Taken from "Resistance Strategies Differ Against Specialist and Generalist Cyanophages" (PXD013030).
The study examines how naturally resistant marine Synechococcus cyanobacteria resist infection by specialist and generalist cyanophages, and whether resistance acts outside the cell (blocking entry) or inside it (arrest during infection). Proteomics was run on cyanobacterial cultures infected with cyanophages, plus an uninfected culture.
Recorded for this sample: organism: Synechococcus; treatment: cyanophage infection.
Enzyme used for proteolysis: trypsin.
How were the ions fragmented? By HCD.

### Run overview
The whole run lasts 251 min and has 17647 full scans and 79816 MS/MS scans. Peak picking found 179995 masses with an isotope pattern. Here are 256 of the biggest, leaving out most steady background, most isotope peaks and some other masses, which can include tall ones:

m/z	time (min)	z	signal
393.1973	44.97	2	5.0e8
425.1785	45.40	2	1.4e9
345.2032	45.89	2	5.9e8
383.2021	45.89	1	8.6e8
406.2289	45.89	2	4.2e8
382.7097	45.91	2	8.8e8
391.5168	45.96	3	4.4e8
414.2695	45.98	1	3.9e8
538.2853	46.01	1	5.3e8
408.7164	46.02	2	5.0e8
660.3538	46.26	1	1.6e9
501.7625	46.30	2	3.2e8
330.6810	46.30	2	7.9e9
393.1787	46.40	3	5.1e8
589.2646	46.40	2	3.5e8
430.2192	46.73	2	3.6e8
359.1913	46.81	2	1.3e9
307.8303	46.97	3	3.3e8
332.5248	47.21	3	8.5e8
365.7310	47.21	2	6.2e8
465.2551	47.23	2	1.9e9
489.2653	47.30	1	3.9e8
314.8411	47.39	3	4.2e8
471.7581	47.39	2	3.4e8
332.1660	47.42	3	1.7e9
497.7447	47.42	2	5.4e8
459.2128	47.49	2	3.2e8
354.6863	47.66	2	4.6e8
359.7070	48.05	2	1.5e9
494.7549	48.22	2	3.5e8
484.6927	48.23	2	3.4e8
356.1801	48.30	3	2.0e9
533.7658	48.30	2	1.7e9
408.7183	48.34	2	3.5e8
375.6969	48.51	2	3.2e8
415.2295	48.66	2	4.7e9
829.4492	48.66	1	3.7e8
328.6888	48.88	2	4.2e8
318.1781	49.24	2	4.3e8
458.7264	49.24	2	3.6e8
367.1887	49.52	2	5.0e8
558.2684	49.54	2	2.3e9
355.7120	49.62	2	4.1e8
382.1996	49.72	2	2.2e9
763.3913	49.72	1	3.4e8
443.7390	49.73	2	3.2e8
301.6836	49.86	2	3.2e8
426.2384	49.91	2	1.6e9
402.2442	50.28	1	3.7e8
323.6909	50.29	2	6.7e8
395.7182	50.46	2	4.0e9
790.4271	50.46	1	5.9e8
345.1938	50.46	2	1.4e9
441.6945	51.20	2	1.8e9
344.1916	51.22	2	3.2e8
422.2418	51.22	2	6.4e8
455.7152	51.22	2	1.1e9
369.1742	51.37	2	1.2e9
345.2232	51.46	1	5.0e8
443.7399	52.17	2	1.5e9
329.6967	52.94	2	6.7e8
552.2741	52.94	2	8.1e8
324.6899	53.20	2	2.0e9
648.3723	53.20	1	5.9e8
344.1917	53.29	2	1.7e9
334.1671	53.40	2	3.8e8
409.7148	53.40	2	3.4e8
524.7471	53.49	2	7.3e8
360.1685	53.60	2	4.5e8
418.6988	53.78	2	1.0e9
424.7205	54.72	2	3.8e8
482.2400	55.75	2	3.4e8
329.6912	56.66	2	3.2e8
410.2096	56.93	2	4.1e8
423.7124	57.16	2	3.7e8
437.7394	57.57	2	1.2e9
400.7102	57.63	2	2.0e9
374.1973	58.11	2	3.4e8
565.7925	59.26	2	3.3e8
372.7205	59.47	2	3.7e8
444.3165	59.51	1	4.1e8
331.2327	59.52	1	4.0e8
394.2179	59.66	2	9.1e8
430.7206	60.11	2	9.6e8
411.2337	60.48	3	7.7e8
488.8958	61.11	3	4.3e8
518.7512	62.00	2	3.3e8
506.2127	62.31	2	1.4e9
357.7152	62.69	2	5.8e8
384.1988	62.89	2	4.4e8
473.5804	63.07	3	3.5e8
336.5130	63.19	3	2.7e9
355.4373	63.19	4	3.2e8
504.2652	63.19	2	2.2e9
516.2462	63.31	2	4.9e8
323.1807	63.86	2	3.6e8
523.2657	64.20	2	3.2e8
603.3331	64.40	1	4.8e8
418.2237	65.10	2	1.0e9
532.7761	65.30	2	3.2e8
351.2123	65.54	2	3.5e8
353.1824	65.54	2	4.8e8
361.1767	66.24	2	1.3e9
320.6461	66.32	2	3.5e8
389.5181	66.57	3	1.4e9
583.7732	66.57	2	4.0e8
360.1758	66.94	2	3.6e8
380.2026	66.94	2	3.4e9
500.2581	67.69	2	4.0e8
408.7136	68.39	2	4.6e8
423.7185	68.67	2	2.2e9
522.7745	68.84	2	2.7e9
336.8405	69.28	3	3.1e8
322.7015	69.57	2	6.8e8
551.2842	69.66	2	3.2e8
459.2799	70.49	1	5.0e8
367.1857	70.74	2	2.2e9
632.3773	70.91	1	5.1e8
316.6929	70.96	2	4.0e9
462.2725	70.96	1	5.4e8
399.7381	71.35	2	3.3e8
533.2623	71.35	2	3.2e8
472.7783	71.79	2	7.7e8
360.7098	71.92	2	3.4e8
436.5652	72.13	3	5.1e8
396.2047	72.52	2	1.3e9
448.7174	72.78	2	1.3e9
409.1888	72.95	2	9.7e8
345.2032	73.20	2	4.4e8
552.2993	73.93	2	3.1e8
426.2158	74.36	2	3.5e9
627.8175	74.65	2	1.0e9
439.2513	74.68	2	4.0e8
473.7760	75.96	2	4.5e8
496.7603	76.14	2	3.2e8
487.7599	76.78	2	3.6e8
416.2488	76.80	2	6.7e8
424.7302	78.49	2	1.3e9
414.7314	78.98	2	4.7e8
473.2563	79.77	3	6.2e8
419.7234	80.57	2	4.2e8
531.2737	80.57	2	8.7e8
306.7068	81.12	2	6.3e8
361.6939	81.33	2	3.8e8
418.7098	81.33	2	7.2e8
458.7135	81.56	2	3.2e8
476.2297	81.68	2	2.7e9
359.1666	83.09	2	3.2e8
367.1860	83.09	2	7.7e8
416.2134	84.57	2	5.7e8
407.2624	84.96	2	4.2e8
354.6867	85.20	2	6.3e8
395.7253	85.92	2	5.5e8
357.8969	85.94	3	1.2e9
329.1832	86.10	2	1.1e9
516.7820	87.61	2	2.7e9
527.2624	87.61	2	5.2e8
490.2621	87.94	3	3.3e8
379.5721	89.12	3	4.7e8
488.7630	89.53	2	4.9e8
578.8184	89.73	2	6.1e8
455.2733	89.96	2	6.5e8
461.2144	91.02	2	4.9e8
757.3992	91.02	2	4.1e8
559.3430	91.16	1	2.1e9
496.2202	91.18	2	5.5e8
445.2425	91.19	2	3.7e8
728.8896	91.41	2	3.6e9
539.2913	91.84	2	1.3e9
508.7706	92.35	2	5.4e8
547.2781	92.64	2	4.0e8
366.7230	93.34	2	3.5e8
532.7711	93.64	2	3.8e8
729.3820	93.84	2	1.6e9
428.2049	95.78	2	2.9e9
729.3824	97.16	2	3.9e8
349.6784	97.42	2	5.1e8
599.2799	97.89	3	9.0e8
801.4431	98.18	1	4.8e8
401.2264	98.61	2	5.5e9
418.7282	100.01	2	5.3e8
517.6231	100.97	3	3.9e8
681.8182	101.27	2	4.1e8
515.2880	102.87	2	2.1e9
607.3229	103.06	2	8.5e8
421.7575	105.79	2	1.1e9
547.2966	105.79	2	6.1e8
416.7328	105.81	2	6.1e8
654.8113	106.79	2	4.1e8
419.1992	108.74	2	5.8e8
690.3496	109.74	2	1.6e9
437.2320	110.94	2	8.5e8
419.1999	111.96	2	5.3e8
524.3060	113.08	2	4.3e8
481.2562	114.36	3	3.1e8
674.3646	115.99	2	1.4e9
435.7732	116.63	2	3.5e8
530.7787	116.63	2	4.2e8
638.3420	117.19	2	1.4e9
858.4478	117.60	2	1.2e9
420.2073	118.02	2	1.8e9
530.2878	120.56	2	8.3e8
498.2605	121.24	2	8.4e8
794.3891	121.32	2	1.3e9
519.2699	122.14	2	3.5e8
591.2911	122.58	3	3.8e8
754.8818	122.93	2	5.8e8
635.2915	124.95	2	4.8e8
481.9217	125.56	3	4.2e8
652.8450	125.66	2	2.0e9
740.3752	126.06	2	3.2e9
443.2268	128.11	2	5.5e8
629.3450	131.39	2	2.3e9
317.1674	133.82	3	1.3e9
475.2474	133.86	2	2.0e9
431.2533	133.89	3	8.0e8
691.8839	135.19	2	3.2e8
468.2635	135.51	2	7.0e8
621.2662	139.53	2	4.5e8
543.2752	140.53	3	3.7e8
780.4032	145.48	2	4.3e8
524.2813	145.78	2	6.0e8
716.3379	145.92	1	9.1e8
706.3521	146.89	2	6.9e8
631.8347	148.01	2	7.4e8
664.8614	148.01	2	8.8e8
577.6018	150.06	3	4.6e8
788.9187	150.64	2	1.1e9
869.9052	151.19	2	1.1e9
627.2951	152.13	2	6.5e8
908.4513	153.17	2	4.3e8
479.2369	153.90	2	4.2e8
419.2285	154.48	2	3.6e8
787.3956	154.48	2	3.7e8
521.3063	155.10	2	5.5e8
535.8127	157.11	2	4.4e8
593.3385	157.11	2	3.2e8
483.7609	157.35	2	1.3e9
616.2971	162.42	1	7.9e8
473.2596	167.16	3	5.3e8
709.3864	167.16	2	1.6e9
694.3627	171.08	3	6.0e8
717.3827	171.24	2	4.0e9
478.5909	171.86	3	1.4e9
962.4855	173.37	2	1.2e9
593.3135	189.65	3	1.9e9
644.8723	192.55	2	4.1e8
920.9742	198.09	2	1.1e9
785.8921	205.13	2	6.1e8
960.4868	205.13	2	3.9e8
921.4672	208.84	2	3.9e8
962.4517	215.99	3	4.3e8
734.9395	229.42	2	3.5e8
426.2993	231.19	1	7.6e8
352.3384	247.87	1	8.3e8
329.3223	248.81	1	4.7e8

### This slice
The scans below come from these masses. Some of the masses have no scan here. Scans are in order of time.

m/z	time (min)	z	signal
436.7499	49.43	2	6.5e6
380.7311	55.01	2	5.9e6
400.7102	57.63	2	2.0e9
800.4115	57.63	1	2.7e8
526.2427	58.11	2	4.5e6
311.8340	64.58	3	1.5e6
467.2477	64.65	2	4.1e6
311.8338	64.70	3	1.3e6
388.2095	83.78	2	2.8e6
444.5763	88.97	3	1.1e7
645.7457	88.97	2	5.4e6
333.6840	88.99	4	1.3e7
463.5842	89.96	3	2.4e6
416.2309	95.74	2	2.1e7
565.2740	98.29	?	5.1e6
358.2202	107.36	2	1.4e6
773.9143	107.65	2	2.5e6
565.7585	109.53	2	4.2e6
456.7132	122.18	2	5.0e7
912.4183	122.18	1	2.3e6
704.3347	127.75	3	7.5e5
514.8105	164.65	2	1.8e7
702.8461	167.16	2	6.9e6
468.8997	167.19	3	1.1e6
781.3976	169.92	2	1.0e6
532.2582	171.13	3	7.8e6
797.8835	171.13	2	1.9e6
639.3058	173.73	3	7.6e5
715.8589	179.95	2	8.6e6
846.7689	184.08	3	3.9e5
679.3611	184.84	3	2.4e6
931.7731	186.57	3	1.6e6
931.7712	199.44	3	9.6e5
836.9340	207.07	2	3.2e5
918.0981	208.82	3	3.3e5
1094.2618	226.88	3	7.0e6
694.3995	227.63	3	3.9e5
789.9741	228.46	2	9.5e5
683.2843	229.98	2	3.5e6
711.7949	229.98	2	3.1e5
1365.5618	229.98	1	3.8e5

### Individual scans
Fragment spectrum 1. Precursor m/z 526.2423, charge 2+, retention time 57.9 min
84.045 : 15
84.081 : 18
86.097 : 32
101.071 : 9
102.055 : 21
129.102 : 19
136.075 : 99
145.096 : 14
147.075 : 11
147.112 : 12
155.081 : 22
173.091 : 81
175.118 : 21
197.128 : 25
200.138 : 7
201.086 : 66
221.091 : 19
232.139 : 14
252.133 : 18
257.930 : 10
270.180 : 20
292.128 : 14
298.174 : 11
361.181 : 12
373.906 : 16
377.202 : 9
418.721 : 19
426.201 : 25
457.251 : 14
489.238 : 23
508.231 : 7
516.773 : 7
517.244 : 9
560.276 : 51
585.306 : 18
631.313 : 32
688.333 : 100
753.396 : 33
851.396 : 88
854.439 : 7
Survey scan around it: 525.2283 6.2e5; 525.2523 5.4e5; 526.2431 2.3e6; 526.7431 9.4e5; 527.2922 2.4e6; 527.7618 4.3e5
Top candidate: AEYGAAQEGR, confident, 99%
Peak annotations:
84.045	imm. E-H2O
101.071	imm. Q
102.055	imm. E
136.075	imm. Y
173.091	a2
175.118	y1
201.086	b2
221.091	int YG
232.139	y2
292.128	int YGA
361.181	y3
426.201	y8++
489.238	y4
560.276	y5
631.313	y6
688.333	y7
851.396	y8

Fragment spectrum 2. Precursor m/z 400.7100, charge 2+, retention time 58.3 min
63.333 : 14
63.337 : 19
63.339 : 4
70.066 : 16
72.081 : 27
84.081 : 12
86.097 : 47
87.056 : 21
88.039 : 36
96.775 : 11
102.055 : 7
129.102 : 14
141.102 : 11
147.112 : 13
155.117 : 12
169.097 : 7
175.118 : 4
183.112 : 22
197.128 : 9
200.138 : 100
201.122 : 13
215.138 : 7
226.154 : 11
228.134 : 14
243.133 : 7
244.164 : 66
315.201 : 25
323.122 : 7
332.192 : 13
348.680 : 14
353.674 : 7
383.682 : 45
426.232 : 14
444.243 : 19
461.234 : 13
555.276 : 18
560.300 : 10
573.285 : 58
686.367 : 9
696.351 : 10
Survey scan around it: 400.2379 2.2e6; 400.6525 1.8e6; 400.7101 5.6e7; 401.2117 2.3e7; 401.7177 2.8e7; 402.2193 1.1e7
Top candidate: NLEEAPK, confident, 99%
Peak annotations:
70.066	imm. P
84.081	imm. K-NH3
86.097	imm. L/I
87.056	a1
102.055	imm. E
129.102	y1-H2O
141.102	int AP-CO
147.112	y1
169.097	int AP
200.138	a2
215.138	int LE-CO
226.154	y2-H2O
228.134	b2
243.133	int LE
244.164	y2
315.201	y3
426.232	y4-H2O
444.243	y4
555.276	y5-H2O
573.285	y5
686.367	y6

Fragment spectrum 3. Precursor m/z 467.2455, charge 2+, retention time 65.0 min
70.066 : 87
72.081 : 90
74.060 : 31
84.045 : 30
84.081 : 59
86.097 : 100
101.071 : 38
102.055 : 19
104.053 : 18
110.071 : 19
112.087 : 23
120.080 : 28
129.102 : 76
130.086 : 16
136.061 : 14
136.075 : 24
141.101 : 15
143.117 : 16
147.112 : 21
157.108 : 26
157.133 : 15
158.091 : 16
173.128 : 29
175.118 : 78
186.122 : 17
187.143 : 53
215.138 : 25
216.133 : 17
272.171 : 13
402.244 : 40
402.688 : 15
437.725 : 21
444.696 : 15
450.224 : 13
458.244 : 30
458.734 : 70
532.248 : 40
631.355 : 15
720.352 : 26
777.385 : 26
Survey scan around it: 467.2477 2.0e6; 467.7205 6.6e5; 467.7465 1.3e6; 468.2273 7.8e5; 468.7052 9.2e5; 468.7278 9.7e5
Top candidate: RPYDLNR, fairly confident, 95%
Peak annotations:
70.066	imm. P
86.097	imm. L/I
112.087	imm. R-NH3
136.075	imm. Y
157.108	y1-H2O
158.091	y1-NH3
175.118	y1
402.244	y3
458.244	parent-H2O++
458.734	parent-NH3++
532.248	b4
777.385	y6

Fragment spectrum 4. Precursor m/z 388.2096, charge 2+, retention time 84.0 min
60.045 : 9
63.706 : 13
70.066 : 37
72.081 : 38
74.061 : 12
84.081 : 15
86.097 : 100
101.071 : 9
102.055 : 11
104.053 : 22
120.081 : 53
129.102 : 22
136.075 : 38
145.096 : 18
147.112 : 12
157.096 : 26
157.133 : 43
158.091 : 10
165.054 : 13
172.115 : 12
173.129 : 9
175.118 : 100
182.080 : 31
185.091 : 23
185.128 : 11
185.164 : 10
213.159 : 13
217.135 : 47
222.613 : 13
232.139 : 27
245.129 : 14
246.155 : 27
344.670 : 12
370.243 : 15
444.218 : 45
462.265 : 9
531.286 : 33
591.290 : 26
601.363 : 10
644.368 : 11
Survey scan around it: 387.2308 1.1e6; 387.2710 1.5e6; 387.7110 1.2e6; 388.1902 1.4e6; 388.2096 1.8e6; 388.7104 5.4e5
Top candidate: MLAVDAR, leaning, 70%; else MLGIDAR, doubtful, 20%
Another sequence also explains some of the peaks.
Peak annotations for the first candidate:
72.081	imm. V
86.097	imm. L/I
104.053	imm. M
157.133	int LA-CO
158.091	y1-NH3
175.118	y1
185.128	int LA
217.135	a2
245.129	b2
246.155	y2
531.286	y5
644.368	y6

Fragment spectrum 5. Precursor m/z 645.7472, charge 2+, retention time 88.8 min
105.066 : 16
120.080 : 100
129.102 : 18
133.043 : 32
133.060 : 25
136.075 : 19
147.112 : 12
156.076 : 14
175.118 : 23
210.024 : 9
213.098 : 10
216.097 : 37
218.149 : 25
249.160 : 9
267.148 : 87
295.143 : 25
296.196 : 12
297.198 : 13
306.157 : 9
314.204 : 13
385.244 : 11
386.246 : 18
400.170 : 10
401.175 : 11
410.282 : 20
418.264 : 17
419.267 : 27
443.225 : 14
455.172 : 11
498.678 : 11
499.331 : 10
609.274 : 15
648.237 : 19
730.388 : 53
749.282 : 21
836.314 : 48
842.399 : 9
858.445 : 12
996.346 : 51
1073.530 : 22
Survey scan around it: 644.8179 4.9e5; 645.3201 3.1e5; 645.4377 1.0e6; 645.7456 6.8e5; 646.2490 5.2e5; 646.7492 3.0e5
Top candidate: FFC[Carbamidomethyl]STSC[Carbamidomethyl]STGH, confident, 99%
Peak annotations:
120.080	imm. F
133.043	imm. C(cam)
156.076	y1
213.098	y2
267.148	a2
295.143	b2
401.175	y4
455.172	b3
498.678	y9++
648.237	y6
749.282	y7
836.314	y8
996.346	y9

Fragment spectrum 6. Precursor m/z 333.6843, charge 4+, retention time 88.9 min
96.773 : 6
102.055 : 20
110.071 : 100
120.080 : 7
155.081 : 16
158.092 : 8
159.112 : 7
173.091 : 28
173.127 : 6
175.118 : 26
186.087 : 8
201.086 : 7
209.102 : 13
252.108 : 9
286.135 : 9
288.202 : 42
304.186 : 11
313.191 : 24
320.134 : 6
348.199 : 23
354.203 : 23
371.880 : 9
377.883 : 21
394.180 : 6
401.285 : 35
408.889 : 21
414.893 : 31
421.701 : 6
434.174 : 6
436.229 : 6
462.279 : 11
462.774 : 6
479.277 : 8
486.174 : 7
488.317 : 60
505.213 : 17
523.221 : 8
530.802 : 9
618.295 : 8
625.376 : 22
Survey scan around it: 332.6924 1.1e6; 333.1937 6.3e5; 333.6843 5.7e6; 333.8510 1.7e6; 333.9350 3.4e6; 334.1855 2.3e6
Top candidate: AEAHNAIHSLIR, confident, 99%
Peak annotations:
102.055	imm. E
110.071	imm. H
158.092	y1-NH3
173.091	a2
175.118	y1
186.087	int NA
201.086	b2
209.102	int AH
252.108	int HN
288.202	y2
304.186	y5-H2O++
313.191	y5++
354.203	y9+++
377.883	y10+++
394.180	int AHNA
401.285	y3
436.229	int HNAI
488.317	y4
505.213	b5-H2O
523.221	b5
530.802	y9++
625.376	y5

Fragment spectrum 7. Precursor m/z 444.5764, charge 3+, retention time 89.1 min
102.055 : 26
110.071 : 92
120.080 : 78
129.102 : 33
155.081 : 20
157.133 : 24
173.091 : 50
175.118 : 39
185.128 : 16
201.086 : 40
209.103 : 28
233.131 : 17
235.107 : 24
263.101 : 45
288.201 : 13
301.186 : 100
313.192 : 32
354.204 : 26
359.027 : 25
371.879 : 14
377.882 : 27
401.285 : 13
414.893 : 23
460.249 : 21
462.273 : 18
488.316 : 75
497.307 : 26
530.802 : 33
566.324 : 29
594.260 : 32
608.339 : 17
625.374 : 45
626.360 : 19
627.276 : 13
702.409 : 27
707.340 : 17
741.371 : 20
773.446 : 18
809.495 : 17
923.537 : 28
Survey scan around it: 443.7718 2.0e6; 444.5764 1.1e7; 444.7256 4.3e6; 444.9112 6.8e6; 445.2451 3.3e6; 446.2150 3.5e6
The same neutral mass as scan 6, in a different charge state and at about the same time. Recurring here: that scan's y2, y3, y4, y5, y5++, y9++, y9+++ and y10+++.
Top candidate: AEAHNAIHSLIR, confident, 99%
Peak annotations:
102.055	imm. E
110.071	imm. H
157.133	int AI-CO
173.091	a2
175.118	y1
185.128	int AI
201.086	b2
209.103	int AH
288.201	y2
313.192	y5++
354.204	y9+++
377.882	y10+++
401.285	y3
462.273	y8++
488.316	y4
530.802	y9++
566.324	y10++
594.260	b6
625.374	y5
707.340	b7
809.495	y7
923.537	y8

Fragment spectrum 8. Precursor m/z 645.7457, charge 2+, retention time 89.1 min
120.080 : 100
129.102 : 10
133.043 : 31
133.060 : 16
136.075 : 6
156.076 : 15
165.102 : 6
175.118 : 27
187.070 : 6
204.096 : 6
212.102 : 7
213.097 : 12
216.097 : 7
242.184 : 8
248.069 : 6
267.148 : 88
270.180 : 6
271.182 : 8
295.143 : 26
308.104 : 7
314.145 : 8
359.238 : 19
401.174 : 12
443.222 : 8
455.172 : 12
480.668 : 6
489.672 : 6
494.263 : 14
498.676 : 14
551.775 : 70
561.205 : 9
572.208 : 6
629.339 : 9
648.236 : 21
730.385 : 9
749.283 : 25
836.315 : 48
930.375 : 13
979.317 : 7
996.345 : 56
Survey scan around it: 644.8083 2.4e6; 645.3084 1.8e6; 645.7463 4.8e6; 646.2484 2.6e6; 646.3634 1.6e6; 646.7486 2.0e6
Same precursor as scan 5 and at about the same time. Recurring here: scan 5's y1, y2, y4, y6, y7, y8, y9 and y9++.
Top candidate: FFC[Carbamidomethyl]STSC[Carbamidomethyl]STGH, confident, 99%
Peak annotations:
120.080	imm. F
133.043	imm. C(cam)
156.076	y1
213.097	y2
248.069	int C[Carbamidomethyl]S
267.148	a2
295.143	b2
308.104	int FC[Carbamidomethyl]
314.145	y3
401.174	y4
455.172	b3
489.672	y9-H2O++
498.676	y9++
561.205	y5
572.208	y10++
648.236	y6
749.283	y7
836.315	y8
996.345	y9

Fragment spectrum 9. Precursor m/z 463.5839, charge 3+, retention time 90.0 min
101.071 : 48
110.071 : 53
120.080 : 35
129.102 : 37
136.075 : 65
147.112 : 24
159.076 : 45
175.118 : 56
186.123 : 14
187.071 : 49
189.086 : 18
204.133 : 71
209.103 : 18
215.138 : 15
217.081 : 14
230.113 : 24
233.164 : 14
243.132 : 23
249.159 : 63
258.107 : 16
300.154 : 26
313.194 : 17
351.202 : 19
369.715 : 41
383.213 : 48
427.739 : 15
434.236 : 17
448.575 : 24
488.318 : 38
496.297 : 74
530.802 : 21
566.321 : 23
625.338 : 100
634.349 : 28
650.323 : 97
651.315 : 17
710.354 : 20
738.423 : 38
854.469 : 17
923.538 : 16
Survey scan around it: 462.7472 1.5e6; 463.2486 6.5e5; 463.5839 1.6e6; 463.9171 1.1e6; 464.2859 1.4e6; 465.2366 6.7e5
Compared with scan 6, this peptide measures about 57.02 Da heavier. The peaks in common include that scan's y1, y4, y5++ and y9++. Shifted by that mass: scan 6's b2 to 258.107.
Top candidate: [Carbamidomethyl]-AEAHNAIHSLIR, tentative, 50%; else AE[Carbamidomethyl]AHNAIHSLIR, doubtful, 20%; else other, doubtful, 30%
The peaks do not settle the modification site.
Peak annotations for the first candidate:
101.071	a1
110.071	imm. H
175.118	y1
230.113	a2
258.107	b2
313.194	y5++
488.318	y4
530.802	y9++
566.321	y10++
923.538	y8

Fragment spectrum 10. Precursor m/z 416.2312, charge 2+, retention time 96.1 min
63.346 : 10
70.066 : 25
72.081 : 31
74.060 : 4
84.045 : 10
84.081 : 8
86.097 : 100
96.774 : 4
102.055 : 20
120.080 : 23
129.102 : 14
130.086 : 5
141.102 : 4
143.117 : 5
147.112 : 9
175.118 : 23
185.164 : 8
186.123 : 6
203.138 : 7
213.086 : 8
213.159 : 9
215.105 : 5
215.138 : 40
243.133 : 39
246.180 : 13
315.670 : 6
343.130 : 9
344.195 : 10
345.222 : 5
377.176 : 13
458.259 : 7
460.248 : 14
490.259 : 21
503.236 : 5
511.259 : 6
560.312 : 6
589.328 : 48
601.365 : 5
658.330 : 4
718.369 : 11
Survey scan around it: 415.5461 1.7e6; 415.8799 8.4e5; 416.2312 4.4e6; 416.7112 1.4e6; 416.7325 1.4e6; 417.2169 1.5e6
Top candidate: LEVLSDR, confident, 98%
Peak annotations:
72.081	imm. V
84.045	imm. E-H2O
86.097	imm. L/I
102.055	imm. E
175.118	y1
185.164	int VL-CO
213.159	int VL
215.138	a2
243.133	b2
377.176	y3
490.259	y4
589.328	y5
718.369	y6

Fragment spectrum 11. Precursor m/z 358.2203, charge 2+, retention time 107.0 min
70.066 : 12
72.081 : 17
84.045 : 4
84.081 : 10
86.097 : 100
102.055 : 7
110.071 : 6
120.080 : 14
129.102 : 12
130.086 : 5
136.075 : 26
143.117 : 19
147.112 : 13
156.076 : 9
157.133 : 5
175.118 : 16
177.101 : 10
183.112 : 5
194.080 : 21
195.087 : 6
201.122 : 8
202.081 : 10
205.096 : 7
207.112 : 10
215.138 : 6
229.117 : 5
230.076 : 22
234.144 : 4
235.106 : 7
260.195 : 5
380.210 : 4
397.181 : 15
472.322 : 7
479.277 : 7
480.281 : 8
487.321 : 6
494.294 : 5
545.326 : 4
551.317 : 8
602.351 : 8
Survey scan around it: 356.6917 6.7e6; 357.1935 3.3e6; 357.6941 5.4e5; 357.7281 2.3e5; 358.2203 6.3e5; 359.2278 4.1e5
Top candidate: LDLAGVK, fairly confident, 90%
Peak annotations:
72.081	imm. V
84.081	imm. K-NH3
86.097	imm. L/I
129.102	y1-H2O
130.086	y1-NH3
147.112	y1
201.122	a2
229.117	b2
487.321	y5
551.317	b6-H2O
602.351	y6

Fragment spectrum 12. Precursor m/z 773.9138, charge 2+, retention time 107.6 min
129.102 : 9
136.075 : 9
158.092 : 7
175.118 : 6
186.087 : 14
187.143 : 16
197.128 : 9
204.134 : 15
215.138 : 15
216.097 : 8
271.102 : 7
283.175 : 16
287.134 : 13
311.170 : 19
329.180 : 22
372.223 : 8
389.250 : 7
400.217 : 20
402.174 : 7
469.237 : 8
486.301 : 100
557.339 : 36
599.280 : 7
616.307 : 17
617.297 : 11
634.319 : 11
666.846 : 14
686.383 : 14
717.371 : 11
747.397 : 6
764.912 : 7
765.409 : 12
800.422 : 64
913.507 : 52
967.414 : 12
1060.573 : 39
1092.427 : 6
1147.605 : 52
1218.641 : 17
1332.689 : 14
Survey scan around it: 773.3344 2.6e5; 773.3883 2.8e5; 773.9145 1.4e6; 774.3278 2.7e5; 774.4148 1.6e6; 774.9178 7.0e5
Top candidate: LTNASFINEAPK[Carbamidomethyl]GK, leaning, 75%; else other, doubtful, 25%
Peak annotations:
129.102	y1-H2O
158.092	int NA-CO
186.087	int NA
187.143	a2
197.128	b2-H2O
204.134	y2
215.138	b2
216.097	int TN
283.175	int PK[Carbamidomethyl]
287.134	int TNA
311.170	b3-H2O
329.180	b3
372.223	y3-NH3
389.250	y3
400.217	b4
469.237	b5-H2O
486.301	y4
557.339	y5
616.307	b6-H2O
634.319	b6
666.846	y12++
686.383	y6
717.371	y13++
747.397	b7
764.912	parent-H2O++
765.409	parent-H2O++ 13C
800.422	y7
913.507	y8
1060.573	y9
1147.605	y10
1218.641	y11
1332.689	y12

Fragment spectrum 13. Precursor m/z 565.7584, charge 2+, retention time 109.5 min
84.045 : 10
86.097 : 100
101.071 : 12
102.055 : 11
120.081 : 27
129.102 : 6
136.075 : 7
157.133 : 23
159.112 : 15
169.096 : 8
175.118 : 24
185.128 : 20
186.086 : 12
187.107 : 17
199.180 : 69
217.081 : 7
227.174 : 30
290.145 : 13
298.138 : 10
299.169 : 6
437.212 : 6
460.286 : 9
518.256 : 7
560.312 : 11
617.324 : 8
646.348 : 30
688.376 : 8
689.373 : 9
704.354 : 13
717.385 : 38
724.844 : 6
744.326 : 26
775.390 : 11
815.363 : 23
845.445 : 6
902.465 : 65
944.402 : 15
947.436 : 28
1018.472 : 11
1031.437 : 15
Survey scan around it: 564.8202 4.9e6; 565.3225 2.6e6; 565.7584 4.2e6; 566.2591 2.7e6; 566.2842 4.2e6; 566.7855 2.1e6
Top candidate: VSEAGSYFDR, confident, 99%
Peak annotations:
84.045	imm. E-H2O
102.055	imm. E
120.081	imm. F
136.075	imm. Y
159.112	a2
169.096	b2-H2O
175.118	y1
187.107	b2
290.145	y2
298.138	b3-H2O
437.212	y3
744.326	y6
815.363	y7
944.402	y8
1031.437	y9

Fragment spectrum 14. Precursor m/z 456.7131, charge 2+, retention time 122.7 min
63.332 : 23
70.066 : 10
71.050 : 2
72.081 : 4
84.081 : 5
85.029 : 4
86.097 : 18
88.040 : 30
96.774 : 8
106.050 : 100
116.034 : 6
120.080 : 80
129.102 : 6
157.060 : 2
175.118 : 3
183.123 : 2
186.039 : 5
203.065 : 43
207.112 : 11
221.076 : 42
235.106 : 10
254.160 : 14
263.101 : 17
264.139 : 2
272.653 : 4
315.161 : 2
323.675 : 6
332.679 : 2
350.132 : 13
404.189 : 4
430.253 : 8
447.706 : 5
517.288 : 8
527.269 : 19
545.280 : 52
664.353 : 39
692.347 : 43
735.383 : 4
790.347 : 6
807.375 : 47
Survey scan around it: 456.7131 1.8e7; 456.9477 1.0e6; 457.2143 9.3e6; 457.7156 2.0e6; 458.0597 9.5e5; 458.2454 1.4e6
Top candidate: RPGFSFDS, fairly confident, 85%; else other, doubtful, 15%
Peak annotations:
70.066	imm. P
88.040	y1-H2O
106.050	y1
120.080	imm. F
203.065	y2-H2O
207.112	int FS-CO
221.076	y2
235.106	int FS
254.160	b2
263.101	int FD
264.139	b5-H2O++
350.132	y3-H2O
404.189	b7++
447.706	parent-H2O++
517.288	a5
527.269	b5-H2O
545.280	b5
664.353	a6
692.347	b6
790.347	b7-NH3
807.375	b7

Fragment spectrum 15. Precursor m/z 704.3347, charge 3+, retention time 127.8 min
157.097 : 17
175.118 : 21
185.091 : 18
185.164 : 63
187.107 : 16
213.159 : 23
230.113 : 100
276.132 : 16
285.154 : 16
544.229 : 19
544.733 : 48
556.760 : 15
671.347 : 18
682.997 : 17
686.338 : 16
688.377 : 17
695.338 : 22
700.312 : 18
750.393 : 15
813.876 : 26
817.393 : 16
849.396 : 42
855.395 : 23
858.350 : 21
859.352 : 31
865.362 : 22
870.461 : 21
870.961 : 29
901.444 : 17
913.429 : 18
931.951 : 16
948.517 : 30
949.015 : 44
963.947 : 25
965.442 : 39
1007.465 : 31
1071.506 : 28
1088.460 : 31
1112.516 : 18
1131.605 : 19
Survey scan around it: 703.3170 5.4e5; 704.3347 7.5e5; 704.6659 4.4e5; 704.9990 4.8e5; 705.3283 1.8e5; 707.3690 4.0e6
Top candidate: PSTQANLESAFGGESM[Oxidation]ANRK, fairly confident, 90%
Peak annotations:
157.097	a2
185.091	b2
276.132	int AFG
556.760	y10++
682.997	parent-CH4SO+++
695.338	b7-NH3
700.312	y13++
813.876	y15++
817.393	y16-CH4SO++
849.396	y16++
901.444	y9-CH4SO
913.429	y17++
931.951	y18-CH4SO++
963.947	y18++
965.442	y9
1007.465	y19++
1112.516	y10

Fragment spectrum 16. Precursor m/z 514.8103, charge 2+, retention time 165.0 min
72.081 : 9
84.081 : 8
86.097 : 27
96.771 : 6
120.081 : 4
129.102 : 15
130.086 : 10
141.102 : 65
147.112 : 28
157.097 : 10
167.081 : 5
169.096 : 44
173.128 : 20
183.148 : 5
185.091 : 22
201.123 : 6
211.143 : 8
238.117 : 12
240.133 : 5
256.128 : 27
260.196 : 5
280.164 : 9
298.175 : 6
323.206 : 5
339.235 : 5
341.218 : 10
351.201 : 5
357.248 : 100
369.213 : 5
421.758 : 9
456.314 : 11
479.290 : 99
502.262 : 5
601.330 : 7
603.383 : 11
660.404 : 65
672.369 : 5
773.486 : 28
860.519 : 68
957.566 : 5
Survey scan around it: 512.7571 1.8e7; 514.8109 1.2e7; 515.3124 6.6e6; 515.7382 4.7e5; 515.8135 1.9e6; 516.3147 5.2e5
Top candidate: APSLGFVPLK, confident, 99%
Peak annotations:
72.081	imm. V
84.081	imm. K-NH3
86.097	imm. L/I
120.081	imm. F
129.102	y1-H2O
130.086	y1-NH3
141.102	a2
147.112	y1
157.097	int PS-CO
167.081	int PS-H2O
169.096	b2
173.128	int SL-CO
183.148	int PL-CO
185.091	int PS
201.123	int SL
211.143	int PL
238.117	b3-H2O
256.128	b3
260.196	y2
280.164	int PSL-H2O
298.175	int PSL
339.235	y3-H2O
341.218	a4
351.201	b4-H2O
357.248	y3
369.213	b4
421.758	y8-H2O++
456.314	y4
479.290	y9++
502.262	int PSLGF
601.330	int PSLGFV
603.383	y5
660.404	y6
672.369	b7
773.486	y7
860.519	y8
957.566	y9

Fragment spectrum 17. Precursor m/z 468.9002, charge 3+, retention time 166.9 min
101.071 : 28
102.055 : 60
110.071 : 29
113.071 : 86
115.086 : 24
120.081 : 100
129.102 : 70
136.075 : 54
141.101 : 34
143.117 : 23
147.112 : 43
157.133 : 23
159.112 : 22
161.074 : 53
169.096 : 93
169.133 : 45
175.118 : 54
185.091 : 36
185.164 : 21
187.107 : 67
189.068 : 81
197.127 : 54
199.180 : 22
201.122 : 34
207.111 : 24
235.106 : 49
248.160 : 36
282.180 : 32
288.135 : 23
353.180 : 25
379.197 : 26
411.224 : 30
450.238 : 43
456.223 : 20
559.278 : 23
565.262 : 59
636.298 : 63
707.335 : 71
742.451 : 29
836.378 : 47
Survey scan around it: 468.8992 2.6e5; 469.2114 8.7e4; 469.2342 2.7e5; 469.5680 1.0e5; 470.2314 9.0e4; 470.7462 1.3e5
Top candidate: GMVPAIEAADAMTK, confident, 99%
Peak annotations:
102.055	imm. E
129.102	y1-H2O
147.112	y1
161.074	a2
189.068	b2
248.160	y2
282.180	int PAI
288.135	b3
379.197	y3
411.224	int PAIE
450.238	y4
456.223	b5
559.278	y11++
565.262	y5
636.298	y6
707.335	y7
836.378	y8

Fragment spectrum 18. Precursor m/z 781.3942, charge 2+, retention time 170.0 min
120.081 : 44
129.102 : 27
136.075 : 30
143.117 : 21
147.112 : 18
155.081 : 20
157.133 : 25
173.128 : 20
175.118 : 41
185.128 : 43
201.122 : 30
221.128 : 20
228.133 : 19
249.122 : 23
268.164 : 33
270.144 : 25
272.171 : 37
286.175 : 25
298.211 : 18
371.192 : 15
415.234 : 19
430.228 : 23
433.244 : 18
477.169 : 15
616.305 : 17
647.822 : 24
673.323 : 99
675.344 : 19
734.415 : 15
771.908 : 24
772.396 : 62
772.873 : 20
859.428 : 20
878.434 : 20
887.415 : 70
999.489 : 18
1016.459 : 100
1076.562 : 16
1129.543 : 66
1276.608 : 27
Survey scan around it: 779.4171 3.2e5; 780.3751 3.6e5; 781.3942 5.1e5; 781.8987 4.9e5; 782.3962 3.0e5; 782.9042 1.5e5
Top candidate: LATFLEDVGSEQPR, confident, 99%
Peak annotations:
120.081	imm. F
157.133	a2
175.118	y1
185.128	b2
221.128	int TF-CO
249.122	int TF
268.164	b3-H2O
272.171	y2
286.175	b3
415.234	b4-H2O
433.244	b4
616.305	y5
673.323	y6
772.396	y7
772.873	parent-NH3++
887.415	y8
1016.459	y9
1129.543	y10
1276.608	y11

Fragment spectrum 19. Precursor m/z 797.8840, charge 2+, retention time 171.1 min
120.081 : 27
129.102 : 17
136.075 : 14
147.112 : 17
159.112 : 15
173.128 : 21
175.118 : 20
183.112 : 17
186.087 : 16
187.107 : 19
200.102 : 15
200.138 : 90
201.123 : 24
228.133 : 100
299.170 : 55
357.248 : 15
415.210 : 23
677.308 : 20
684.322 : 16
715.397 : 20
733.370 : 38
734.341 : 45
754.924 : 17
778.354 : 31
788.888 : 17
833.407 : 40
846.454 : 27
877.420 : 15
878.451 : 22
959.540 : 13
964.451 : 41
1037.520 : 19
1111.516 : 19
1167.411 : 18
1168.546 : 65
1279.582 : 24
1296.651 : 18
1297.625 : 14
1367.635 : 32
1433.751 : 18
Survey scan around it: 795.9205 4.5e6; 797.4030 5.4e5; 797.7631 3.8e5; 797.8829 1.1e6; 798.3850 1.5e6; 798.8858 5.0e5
Top candidate: NLAQGFSVTFDHMK, confident, 99%
Peak annotations:
120.081	imm. F
129.102	y1-H2O
147.112	y1
159.112	int SV-CO
173.128	int VT-CO
183.112	int VT-H2O
186.087	int QG
187.107	int SV
200.102	int AQ
200.138	a2
201.123	int VT
228.133	b2
299.170	b3
415.210	y3
677.308	y5
684.322	y12++
778.354	y6
877.420	y7
964.451	y8
1111.516	y9
1168.546	y10
1279.582	y11-NH3
1367.635	y12

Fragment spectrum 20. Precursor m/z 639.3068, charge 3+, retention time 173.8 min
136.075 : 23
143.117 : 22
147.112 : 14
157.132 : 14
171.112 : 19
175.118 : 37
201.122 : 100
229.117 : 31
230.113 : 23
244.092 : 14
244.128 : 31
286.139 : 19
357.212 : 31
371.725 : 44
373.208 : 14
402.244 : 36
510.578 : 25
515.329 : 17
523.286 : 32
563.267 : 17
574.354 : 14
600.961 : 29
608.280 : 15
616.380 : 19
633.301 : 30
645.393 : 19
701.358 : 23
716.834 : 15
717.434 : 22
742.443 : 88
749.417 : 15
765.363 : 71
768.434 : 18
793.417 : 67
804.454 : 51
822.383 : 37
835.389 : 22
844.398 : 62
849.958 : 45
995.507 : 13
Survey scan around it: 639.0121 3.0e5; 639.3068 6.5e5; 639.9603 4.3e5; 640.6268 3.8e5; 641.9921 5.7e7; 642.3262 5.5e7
Top candidate: DLGTPPSLALPDSPDQVR + a calcium ion in place of two protons (+37.947 Da) (site open), tentative, 40%; else other, tentative, 60%
Peak annotations:
175.118	y1
201.122	a2
229.117	b2
286.139	b3
402.244	y3
563.267	y16+++
600.961	y17+++
633.301	parent-H2O+++
701.358	y6
716.834	y13++
765.363	y14++
835.389	y16-H2O++
844.398	y16++

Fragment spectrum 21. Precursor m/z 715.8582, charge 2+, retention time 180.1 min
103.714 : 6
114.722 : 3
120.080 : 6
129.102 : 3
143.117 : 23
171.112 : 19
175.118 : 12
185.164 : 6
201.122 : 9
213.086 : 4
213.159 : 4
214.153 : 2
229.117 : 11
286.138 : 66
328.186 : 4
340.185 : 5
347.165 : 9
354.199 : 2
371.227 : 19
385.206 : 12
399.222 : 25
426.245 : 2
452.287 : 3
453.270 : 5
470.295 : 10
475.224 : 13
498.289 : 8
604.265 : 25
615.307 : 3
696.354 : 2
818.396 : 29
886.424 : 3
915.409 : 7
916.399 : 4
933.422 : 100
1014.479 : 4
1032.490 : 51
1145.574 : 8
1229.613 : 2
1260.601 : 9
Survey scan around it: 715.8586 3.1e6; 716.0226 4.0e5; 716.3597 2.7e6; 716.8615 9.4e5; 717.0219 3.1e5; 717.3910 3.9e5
Top candidate: GLDLVDTIEQGDR, confident, 99%
Peak annotations:
143.117	a2
171.112	b2
175.118	y1
185.164	int LV-CO
201.122	int LD-CO
213.159	int LV
229.117	int LD
286.138	b3
328.186	int DLV
347.165	y3
371.227	a4
399.222	b4
470.295	a5
475.224	y4
498.289	b5
604.265	y5
696.354	b7-H2O
818.396	y7
915.409	y8-H2O
916.399	y8-NH3
933.422	y8
1014.479	y9-H2O
1032.490	y9
1145.574	y10
1260.601	y11

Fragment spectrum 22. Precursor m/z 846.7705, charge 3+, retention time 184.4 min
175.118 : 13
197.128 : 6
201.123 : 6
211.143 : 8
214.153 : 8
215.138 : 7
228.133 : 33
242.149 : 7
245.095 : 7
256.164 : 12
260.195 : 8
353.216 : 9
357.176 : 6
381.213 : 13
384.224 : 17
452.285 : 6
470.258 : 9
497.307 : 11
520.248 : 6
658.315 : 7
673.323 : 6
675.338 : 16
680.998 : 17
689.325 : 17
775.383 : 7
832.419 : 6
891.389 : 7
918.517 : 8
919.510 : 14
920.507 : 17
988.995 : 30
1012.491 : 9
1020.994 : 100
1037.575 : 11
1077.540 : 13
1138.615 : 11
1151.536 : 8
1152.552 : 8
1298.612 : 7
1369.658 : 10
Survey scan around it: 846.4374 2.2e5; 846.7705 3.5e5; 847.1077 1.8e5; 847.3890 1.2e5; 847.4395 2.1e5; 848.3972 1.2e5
Top candidate: GVVQIPM[Oxidation]VGGTIAFGYNKPGC[Carbamidomethyl]DLK with an M+1 precursor, fairly confident, 85%; else other, doubtful, 15%
Peak annotations:
197.128	int TI-H2O
211.143	int IP
214.153	int QI-CO
215.138	int TI
228.133	int VQ
242.149	int QI
245.095	int PM[Oxidation]
256.164	b3
260.195	y2
384.224	b4
497.307	b5
689.325	y6
988.995	y19-CH4SO++
1012.491	y19-NH3++
1020.994	y19++
1077.540	y20++
1151.536	y10
1298.612	y11
1369.658	y12

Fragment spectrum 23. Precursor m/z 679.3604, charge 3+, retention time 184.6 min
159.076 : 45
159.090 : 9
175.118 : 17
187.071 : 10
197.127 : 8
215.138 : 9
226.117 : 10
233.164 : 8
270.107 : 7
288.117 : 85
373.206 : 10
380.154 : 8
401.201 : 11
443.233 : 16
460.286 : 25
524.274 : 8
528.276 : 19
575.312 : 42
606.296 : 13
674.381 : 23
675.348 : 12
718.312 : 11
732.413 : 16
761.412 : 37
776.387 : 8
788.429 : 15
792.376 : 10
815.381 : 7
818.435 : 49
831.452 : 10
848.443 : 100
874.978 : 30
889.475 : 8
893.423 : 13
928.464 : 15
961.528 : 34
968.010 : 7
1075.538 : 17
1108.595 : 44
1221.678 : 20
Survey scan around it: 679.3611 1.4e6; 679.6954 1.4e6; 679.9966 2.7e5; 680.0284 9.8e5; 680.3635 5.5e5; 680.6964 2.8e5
Top candidate: TGEIGDGK[Carbamidomethyl]IFISSVDSVVR, leaning, 70%; else other, doubtful, 30%
Peak annotations:
159.076	b2
175.118	y1
187.071	int GE
270.107	b3-H2O
288.117	b3
373.206	a4
401.201	b4
460.286	y4
575.312	y5
674.381	y6
732.413	y13++
761.412	y7
815.381	b8
818.435	y15++
848.443	y8
874.978	y16++
928.464	b9
961.528	y9
968.010	y18++
1075.538	b10
1108.595	y10
1221.678	y11

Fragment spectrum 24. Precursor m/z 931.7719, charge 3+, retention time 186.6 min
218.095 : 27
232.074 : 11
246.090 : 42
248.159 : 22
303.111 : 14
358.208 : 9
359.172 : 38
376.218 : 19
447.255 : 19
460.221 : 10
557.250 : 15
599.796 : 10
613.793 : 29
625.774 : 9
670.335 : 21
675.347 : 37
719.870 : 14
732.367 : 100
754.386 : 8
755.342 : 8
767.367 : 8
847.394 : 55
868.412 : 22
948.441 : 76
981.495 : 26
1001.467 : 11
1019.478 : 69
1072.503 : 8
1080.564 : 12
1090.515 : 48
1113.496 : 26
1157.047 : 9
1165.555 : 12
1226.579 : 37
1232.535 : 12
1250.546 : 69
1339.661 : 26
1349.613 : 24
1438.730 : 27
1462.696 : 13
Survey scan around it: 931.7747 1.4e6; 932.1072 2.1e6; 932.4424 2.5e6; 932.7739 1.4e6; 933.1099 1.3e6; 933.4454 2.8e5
Top candidate: not identified

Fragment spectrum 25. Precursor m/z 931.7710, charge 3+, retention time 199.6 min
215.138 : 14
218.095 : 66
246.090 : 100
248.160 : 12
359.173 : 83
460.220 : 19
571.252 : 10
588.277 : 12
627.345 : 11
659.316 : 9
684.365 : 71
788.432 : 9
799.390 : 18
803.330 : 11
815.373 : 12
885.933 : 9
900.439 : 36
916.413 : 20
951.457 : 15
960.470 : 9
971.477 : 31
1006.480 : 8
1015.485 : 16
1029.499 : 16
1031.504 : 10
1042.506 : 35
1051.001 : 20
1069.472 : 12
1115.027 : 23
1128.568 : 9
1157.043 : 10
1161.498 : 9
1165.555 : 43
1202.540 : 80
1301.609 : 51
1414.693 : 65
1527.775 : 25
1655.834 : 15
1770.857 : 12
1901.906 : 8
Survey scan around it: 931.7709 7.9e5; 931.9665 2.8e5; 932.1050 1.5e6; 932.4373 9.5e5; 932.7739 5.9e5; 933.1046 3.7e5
Top candidate: NMITGAAQMDGAILVC[Carbamidomethyl]AATDGPM[Carbamidomethyl]AQTK, doubtful, 25%; else NMITGAAQMDGAILVC[Carbamidomethyl]AATD[Carbamidomethyl]GPMAQTK, doubtful, 10%; else other, leaning, 65%
The peaks do not settle the modification site.
Peak annotations for the first candidate:
218.095	a2
246.090	b2
248.160	y2
359.173	b3
460.220	b4
571.252	b6-NH3
588.277	b6
659.316	b7
1161.498	b12

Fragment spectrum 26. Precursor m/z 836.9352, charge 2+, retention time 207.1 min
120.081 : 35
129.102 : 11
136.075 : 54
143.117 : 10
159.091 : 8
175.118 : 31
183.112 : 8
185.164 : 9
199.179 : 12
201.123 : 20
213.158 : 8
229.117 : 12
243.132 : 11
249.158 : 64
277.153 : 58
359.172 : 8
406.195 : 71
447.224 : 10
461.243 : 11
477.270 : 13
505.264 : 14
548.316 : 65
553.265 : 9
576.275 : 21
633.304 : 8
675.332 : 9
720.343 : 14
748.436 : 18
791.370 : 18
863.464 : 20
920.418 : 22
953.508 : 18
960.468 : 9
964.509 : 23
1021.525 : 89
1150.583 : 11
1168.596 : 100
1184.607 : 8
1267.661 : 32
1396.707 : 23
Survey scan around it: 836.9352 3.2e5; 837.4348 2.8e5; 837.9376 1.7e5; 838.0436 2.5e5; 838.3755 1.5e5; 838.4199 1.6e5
Top candidate: YLEVFGTDTVPYLR, confident, 99%
Peak annotations:
120.081	imm. F
136.075	imm. Y
175.118	y1
183.112	int TV-H2O
201.123	int TV
229.117	int EV
243.132	int LE
249.158	a2
277.153	b2
406.195	b3
477.270	a4
505.264	b4
548.316	y4
748.436	y6
863.464	y7
964.509	y8
1021.525	y9
1150.583	y10-H2O
1168.596	y10
1267.661	y11
1396.707	y12

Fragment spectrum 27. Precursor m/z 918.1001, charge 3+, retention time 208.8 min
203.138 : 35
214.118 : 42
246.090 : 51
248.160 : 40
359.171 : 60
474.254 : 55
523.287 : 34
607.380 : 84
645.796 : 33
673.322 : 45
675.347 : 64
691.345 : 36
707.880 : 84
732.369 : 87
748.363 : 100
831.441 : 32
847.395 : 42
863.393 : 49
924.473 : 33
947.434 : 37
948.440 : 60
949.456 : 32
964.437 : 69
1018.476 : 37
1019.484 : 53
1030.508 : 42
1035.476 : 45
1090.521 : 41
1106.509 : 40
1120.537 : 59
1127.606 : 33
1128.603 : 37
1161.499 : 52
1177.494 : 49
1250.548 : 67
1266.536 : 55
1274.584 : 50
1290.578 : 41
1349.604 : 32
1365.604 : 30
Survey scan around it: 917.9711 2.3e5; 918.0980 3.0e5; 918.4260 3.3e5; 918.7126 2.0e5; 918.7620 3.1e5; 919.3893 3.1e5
Top candidate: NMITGAAQM[Oxidation]DGAILVC[Carbamidomethyl]AATDGPMAQTK, leaning, 80%; else NMITGAAQMDGAILVC[Carbamidomethyl]AATDGPM[Oxidation]AQTK, doubtful, 20%
The peaks do not settle the modification site.
Peak annotations for the first candidate:
246.090	b2
248.160	y2
359.171	b3
675.347	y6
732.369	y7
847.395	y8
948.440	y9
1019.484	y10
1090.521	y11
1177.494	b12
1250.548	y12
1290.578	b13
1349.604	y13

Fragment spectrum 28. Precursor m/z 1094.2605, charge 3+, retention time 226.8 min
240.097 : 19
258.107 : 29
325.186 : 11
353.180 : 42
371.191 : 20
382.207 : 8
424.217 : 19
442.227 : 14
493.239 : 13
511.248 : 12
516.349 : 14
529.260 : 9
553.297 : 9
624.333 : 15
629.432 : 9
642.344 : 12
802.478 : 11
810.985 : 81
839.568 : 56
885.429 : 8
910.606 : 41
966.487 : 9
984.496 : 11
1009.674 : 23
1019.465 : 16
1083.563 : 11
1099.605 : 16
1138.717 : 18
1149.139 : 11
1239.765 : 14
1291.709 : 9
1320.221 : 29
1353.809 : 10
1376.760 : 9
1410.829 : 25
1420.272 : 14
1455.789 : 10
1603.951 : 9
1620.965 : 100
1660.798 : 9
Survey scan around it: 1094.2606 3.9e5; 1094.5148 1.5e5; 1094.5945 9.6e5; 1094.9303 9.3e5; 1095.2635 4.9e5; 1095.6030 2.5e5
Top candidate: EQLASLGGEVVGEDYLPLGNTEVAPIIAK[Carbamidomethyl]IK, leaning, 65%; else EQLASLGGEVVGEDYLPLGNTEVAPIIAKIK[Carbamidomethyl], doubtful, 5%; else other, doubtful, 30%
The peaks do not settle the modification site.
Peak annotations for the first candidate:
240.097	b2-H2O
258.107	b2
353.180	b3-H2O
371.191	b3
382.207	int PLGN
424.217	b4-H2O
442.227	b4
511.248	b5-H2O
516.349	y4
529.260	b5
624.333	b6-H2O
629.432	y5
642.344	b6
802.478	y15-NH3++
810.985	y15++
839.568	y7
885.429	b9
910.606	y8
966.487	b10-H2O
984.496	b10
1009.674	y9
1083.563	b11
1099.605	y20++
1138.717	y10
1149.139	y21++
1239.765	y11
1291.709	y24++
1320.221	y25++
1353.809	y12
1376.760	y26++
1410.829	y13
1420.272	y27++
1455.789	y28++
1603.951	y15-NH3
1620.965	y15
1660.798	b16

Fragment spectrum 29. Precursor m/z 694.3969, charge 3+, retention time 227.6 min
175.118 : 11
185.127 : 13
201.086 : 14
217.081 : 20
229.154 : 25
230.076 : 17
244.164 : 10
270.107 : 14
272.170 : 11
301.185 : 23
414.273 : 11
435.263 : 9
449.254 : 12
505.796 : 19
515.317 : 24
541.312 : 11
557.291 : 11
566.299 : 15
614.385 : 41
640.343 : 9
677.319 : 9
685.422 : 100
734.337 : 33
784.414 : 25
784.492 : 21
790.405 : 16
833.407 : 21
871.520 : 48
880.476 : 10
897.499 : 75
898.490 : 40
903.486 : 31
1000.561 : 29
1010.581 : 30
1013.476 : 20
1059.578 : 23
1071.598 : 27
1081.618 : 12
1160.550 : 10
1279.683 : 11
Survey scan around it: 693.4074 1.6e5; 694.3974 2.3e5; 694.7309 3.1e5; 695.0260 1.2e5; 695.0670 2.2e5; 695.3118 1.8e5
Top candidate: ALEK[Carbamidomethyl]GIDILAESVAVTLGPK, tentative, 50%; else ALE[Carbamidomethyl]KGIDILAESVAVTLGPK, doubtful, 10%; else ALEKGID[Carbamidomethyl]ILAESVAVTLGPK, doubtful, 10%; else other, doubtful, 30%
The peaks do not settle the modification site.
Peak annotations for the first candidate:
185.127	b2
201.086	int AE
217.081	int ES
244.164	y2
301.185	y3
414.273	y4
449.254	b8++
505.796	b9++
515.317	y5
541.312	b10++
614.385	y6
640.343	b12-H2O++
685.422	y7
784.414	b7
784.492	y8
871.520	y9
880.476	b8-NH3
897.499	b8
1000.561	y10
1010.581	b9
1071.598	y11
1081.618	b10
1279.683	b12-H2O

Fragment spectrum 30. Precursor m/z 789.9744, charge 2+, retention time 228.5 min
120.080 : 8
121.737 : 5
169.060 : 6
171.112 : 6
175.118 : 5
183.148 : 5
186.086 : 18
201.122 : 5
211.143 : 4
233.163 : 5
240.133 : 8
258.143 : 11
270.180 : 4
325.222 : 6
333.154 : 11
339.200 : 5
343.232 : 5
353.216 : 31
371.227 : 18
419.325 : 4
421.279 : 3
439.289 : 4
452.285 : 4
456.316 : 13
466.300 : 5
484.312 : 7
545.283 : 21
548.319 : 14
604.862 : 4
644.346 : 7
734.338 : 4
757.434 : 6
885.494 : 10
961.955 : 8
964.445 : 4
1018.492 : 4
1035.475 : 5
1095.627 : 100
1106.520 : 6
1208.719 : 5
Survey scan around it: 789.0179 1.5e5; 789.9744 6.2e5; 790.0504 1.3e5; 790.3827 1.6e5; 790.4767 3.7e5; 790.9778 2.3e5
Top candidate: GLSLLPIQIVPLC[Carbamidomethyl]R, confident, 99%
Peak annotations:
171.112	b2
175.118	y1
183.148	int LP-CO
201.122	int LS
211.143	int LP
240.133	b3-H2O
258.143	b3
339.200	int PIQ
343.232	a4
353.216	b4-H2O
371.227	b4
452.285	int LPIQ
456.316	a5
466.300	b5-H2O
484.312	b5
545.283	y4
548.319	y9++
604.862	y10++
644.346	y5
757.434	y6
885.494	y7
1095.627	y9
1208.719	y10

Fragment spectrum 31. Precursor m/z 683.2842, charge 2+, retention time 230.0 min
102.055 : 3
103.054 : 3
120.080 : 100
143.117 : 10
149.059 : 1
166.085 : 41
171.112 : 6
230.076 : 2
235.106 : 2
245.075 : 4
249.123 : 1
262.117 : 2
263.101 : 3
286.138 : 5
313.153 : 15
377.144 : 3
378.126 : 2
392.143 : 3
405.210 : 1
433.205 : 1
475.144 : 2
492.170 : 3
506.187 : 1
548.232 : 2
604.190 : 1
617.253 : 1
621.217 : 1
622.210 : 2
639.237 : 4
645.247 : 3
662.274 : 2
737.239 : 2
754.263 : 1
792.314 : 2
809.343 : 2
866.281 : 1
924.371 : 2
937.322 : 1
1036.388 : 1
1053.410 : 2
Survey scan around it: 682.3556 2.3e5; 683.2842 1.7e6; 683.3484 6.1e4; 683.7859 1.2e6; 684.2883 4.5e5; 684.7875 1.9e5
Top candidate: AVDFDNFDEFF, confident, 99%
Peak annotations:
102.055	imm. E
120.080	imm. F
143.117	a2
166.085	y1
171.112	b2
230.076	int DN
235.106	int DF-CO
245.075	int DE
262.117	int NF
263.101	int DF
286.138	b3
313.153	y2
377.144	int FDN
378.126	int DFD
392.143	int FDE
405.210	a4
433.205	b4
492.170	int DFDN
506.187	int NFDE
548.232	b5
645.247	b6-NH3
662.274	b6
792.314	b7-NH3
809.343	b7
924.371	b8
1036.388	b9-NH3
1053.410	b9

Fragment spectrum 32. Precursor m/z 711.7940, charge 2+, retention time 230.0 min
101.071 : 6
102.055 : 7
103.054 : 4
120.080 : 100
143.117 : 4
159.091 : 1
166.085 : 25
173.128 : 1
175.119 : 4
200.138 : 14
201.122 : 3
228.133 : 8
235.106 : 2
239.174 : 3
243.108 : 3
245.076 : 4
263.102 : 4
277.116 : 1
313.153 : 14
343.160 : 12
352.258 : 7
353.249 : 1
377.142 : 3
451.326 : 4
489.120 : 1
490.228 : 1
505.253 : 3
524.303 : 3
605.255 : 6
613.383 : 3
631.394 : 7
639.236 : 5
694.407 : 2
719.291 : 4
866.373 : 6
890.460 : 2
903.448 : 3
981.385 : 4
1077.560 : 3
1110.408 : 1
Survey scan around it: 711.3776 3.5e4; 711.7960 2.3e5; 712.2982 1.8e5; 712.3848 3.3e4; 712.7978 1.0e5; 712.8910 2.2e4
Compared with scan 31, this peptide measures about 57.02 Da heavier. Recurring here: scan 31's y1 and y2. Moved by the same mass: that scan's b2 to 228.133, b3 to 343.160, b4 to 490.228, b5 to 605.255, b6 to 719.291.
Top candidate: [Carbamidomethyl]-AVDFDNFDEFF, leaning, 70%; else other, doubtful, 30%
Peak annotations:
101.071	a1
102.055	imm. E
120.080	imm. F
166.085	y1
200.138	a2
228.133	b2
235.106	int DF-CO
245.076	int DE
263.102	int DF
277.116	int EF
313.153	y2
343.160	b3
377.142	int FDN
490.228	b4
605.255	b5
719.291	b6
866.373	b7
981.385	b8

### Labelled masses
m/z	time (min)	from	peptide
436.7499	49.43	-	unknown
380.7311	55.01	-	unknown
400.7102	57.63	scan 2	NLEEAPK
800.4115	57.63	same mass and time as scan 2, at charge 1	NLEEAPK
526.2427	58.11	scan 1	AEYGAAQEGR
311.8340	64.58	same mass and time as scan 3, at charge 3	RPYDLNR
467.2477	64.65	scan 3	RPYDLNR
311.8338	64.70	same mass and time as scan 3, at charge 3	RPYDLNR
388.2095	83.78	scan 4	MLAVDAR (uncertain)
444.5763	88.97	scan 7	AEAHNAIHSLIR
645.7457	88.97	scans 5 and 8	FFC[Carbamidomethyl]STSC[Carbamidomethyl]STGH
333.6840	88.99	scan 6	AEAHNAIHSLIR
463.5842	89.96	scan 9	[Carbamidomethyl]-AEAHNAIHSLIR (uncertain)
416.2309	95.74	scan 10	LEVLSDR
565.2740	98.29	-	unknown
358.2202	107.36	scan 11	LDLAGVK
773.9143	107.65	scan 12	LTNASFINEAPK[Carbamidomethyl]GK (uncertain)
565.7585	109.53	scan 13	VSEAGSYFDR
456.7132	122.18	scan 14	RPGFSFDS
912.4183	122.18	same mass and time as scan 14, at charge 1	RPGFSFDS
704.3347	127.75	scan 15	PSTQANLESAFGGESM[Oxidation]ANRK
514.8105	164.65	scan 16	APSLGFVPLK
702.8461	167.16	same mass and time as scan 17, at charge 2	GMVPAIEAADAMTK
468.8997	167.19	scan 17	GMVPAIEAADAMTK
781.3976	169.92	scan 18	LATFLEDVGSEQPR
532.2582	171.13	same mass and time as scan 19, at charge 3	NLAQGFSVTFDHMK
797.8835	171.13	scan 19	NLAQGFSVTFDHMK
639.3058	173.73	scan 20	DLGTPPSLALPDSPDQVR with a calcium ion in place of two protons (+37.947 Da) (unlocalised) (only a guess)
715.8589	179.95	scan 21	GLDLVDTIEQGDR
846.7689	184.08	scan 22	GVVQIPM[Oxidation]VGGTIAFGYNKPGC[Carbamidomethyl]DLK with an M+1 precursor
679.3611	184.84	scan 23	TGEIGDGK[Carbamidomethyl]IFISSVDSVVR (uncertain)
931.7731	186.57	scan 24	unknown
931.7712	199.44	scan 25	NMITGAAQMDGAILVC[Carbamidomethyl]AATDGPM[Carbamidomethyl]AQTK (only a guess)
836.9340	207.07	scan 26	YLEVFGTDTVPYLR
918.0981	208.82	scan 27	NMITGAAQM[Oxidation]DGAILVC[Carbamidomethyl]AATDGPMAQTK (site uncertain)
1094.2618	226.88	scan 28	EQLASLGGEVVGEDYLPLGNTEVAPIIAK[Carbamidomethyl]IK (uncertain)
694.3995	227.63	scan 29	ALEK[Carbamidomethyl]GIDILAESVAVTLGPK (only a guess)
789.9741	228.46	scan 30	GLSLLPIQIVPLC[Carbamidomethyl]R
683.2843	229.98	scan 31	AVDFDNFDEFF
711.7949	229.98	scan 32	[Carbamidomethyl]-AVDFDNFDEFF (uncertain)
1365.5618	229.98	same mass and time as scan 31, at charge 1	AVDFDNFDEFF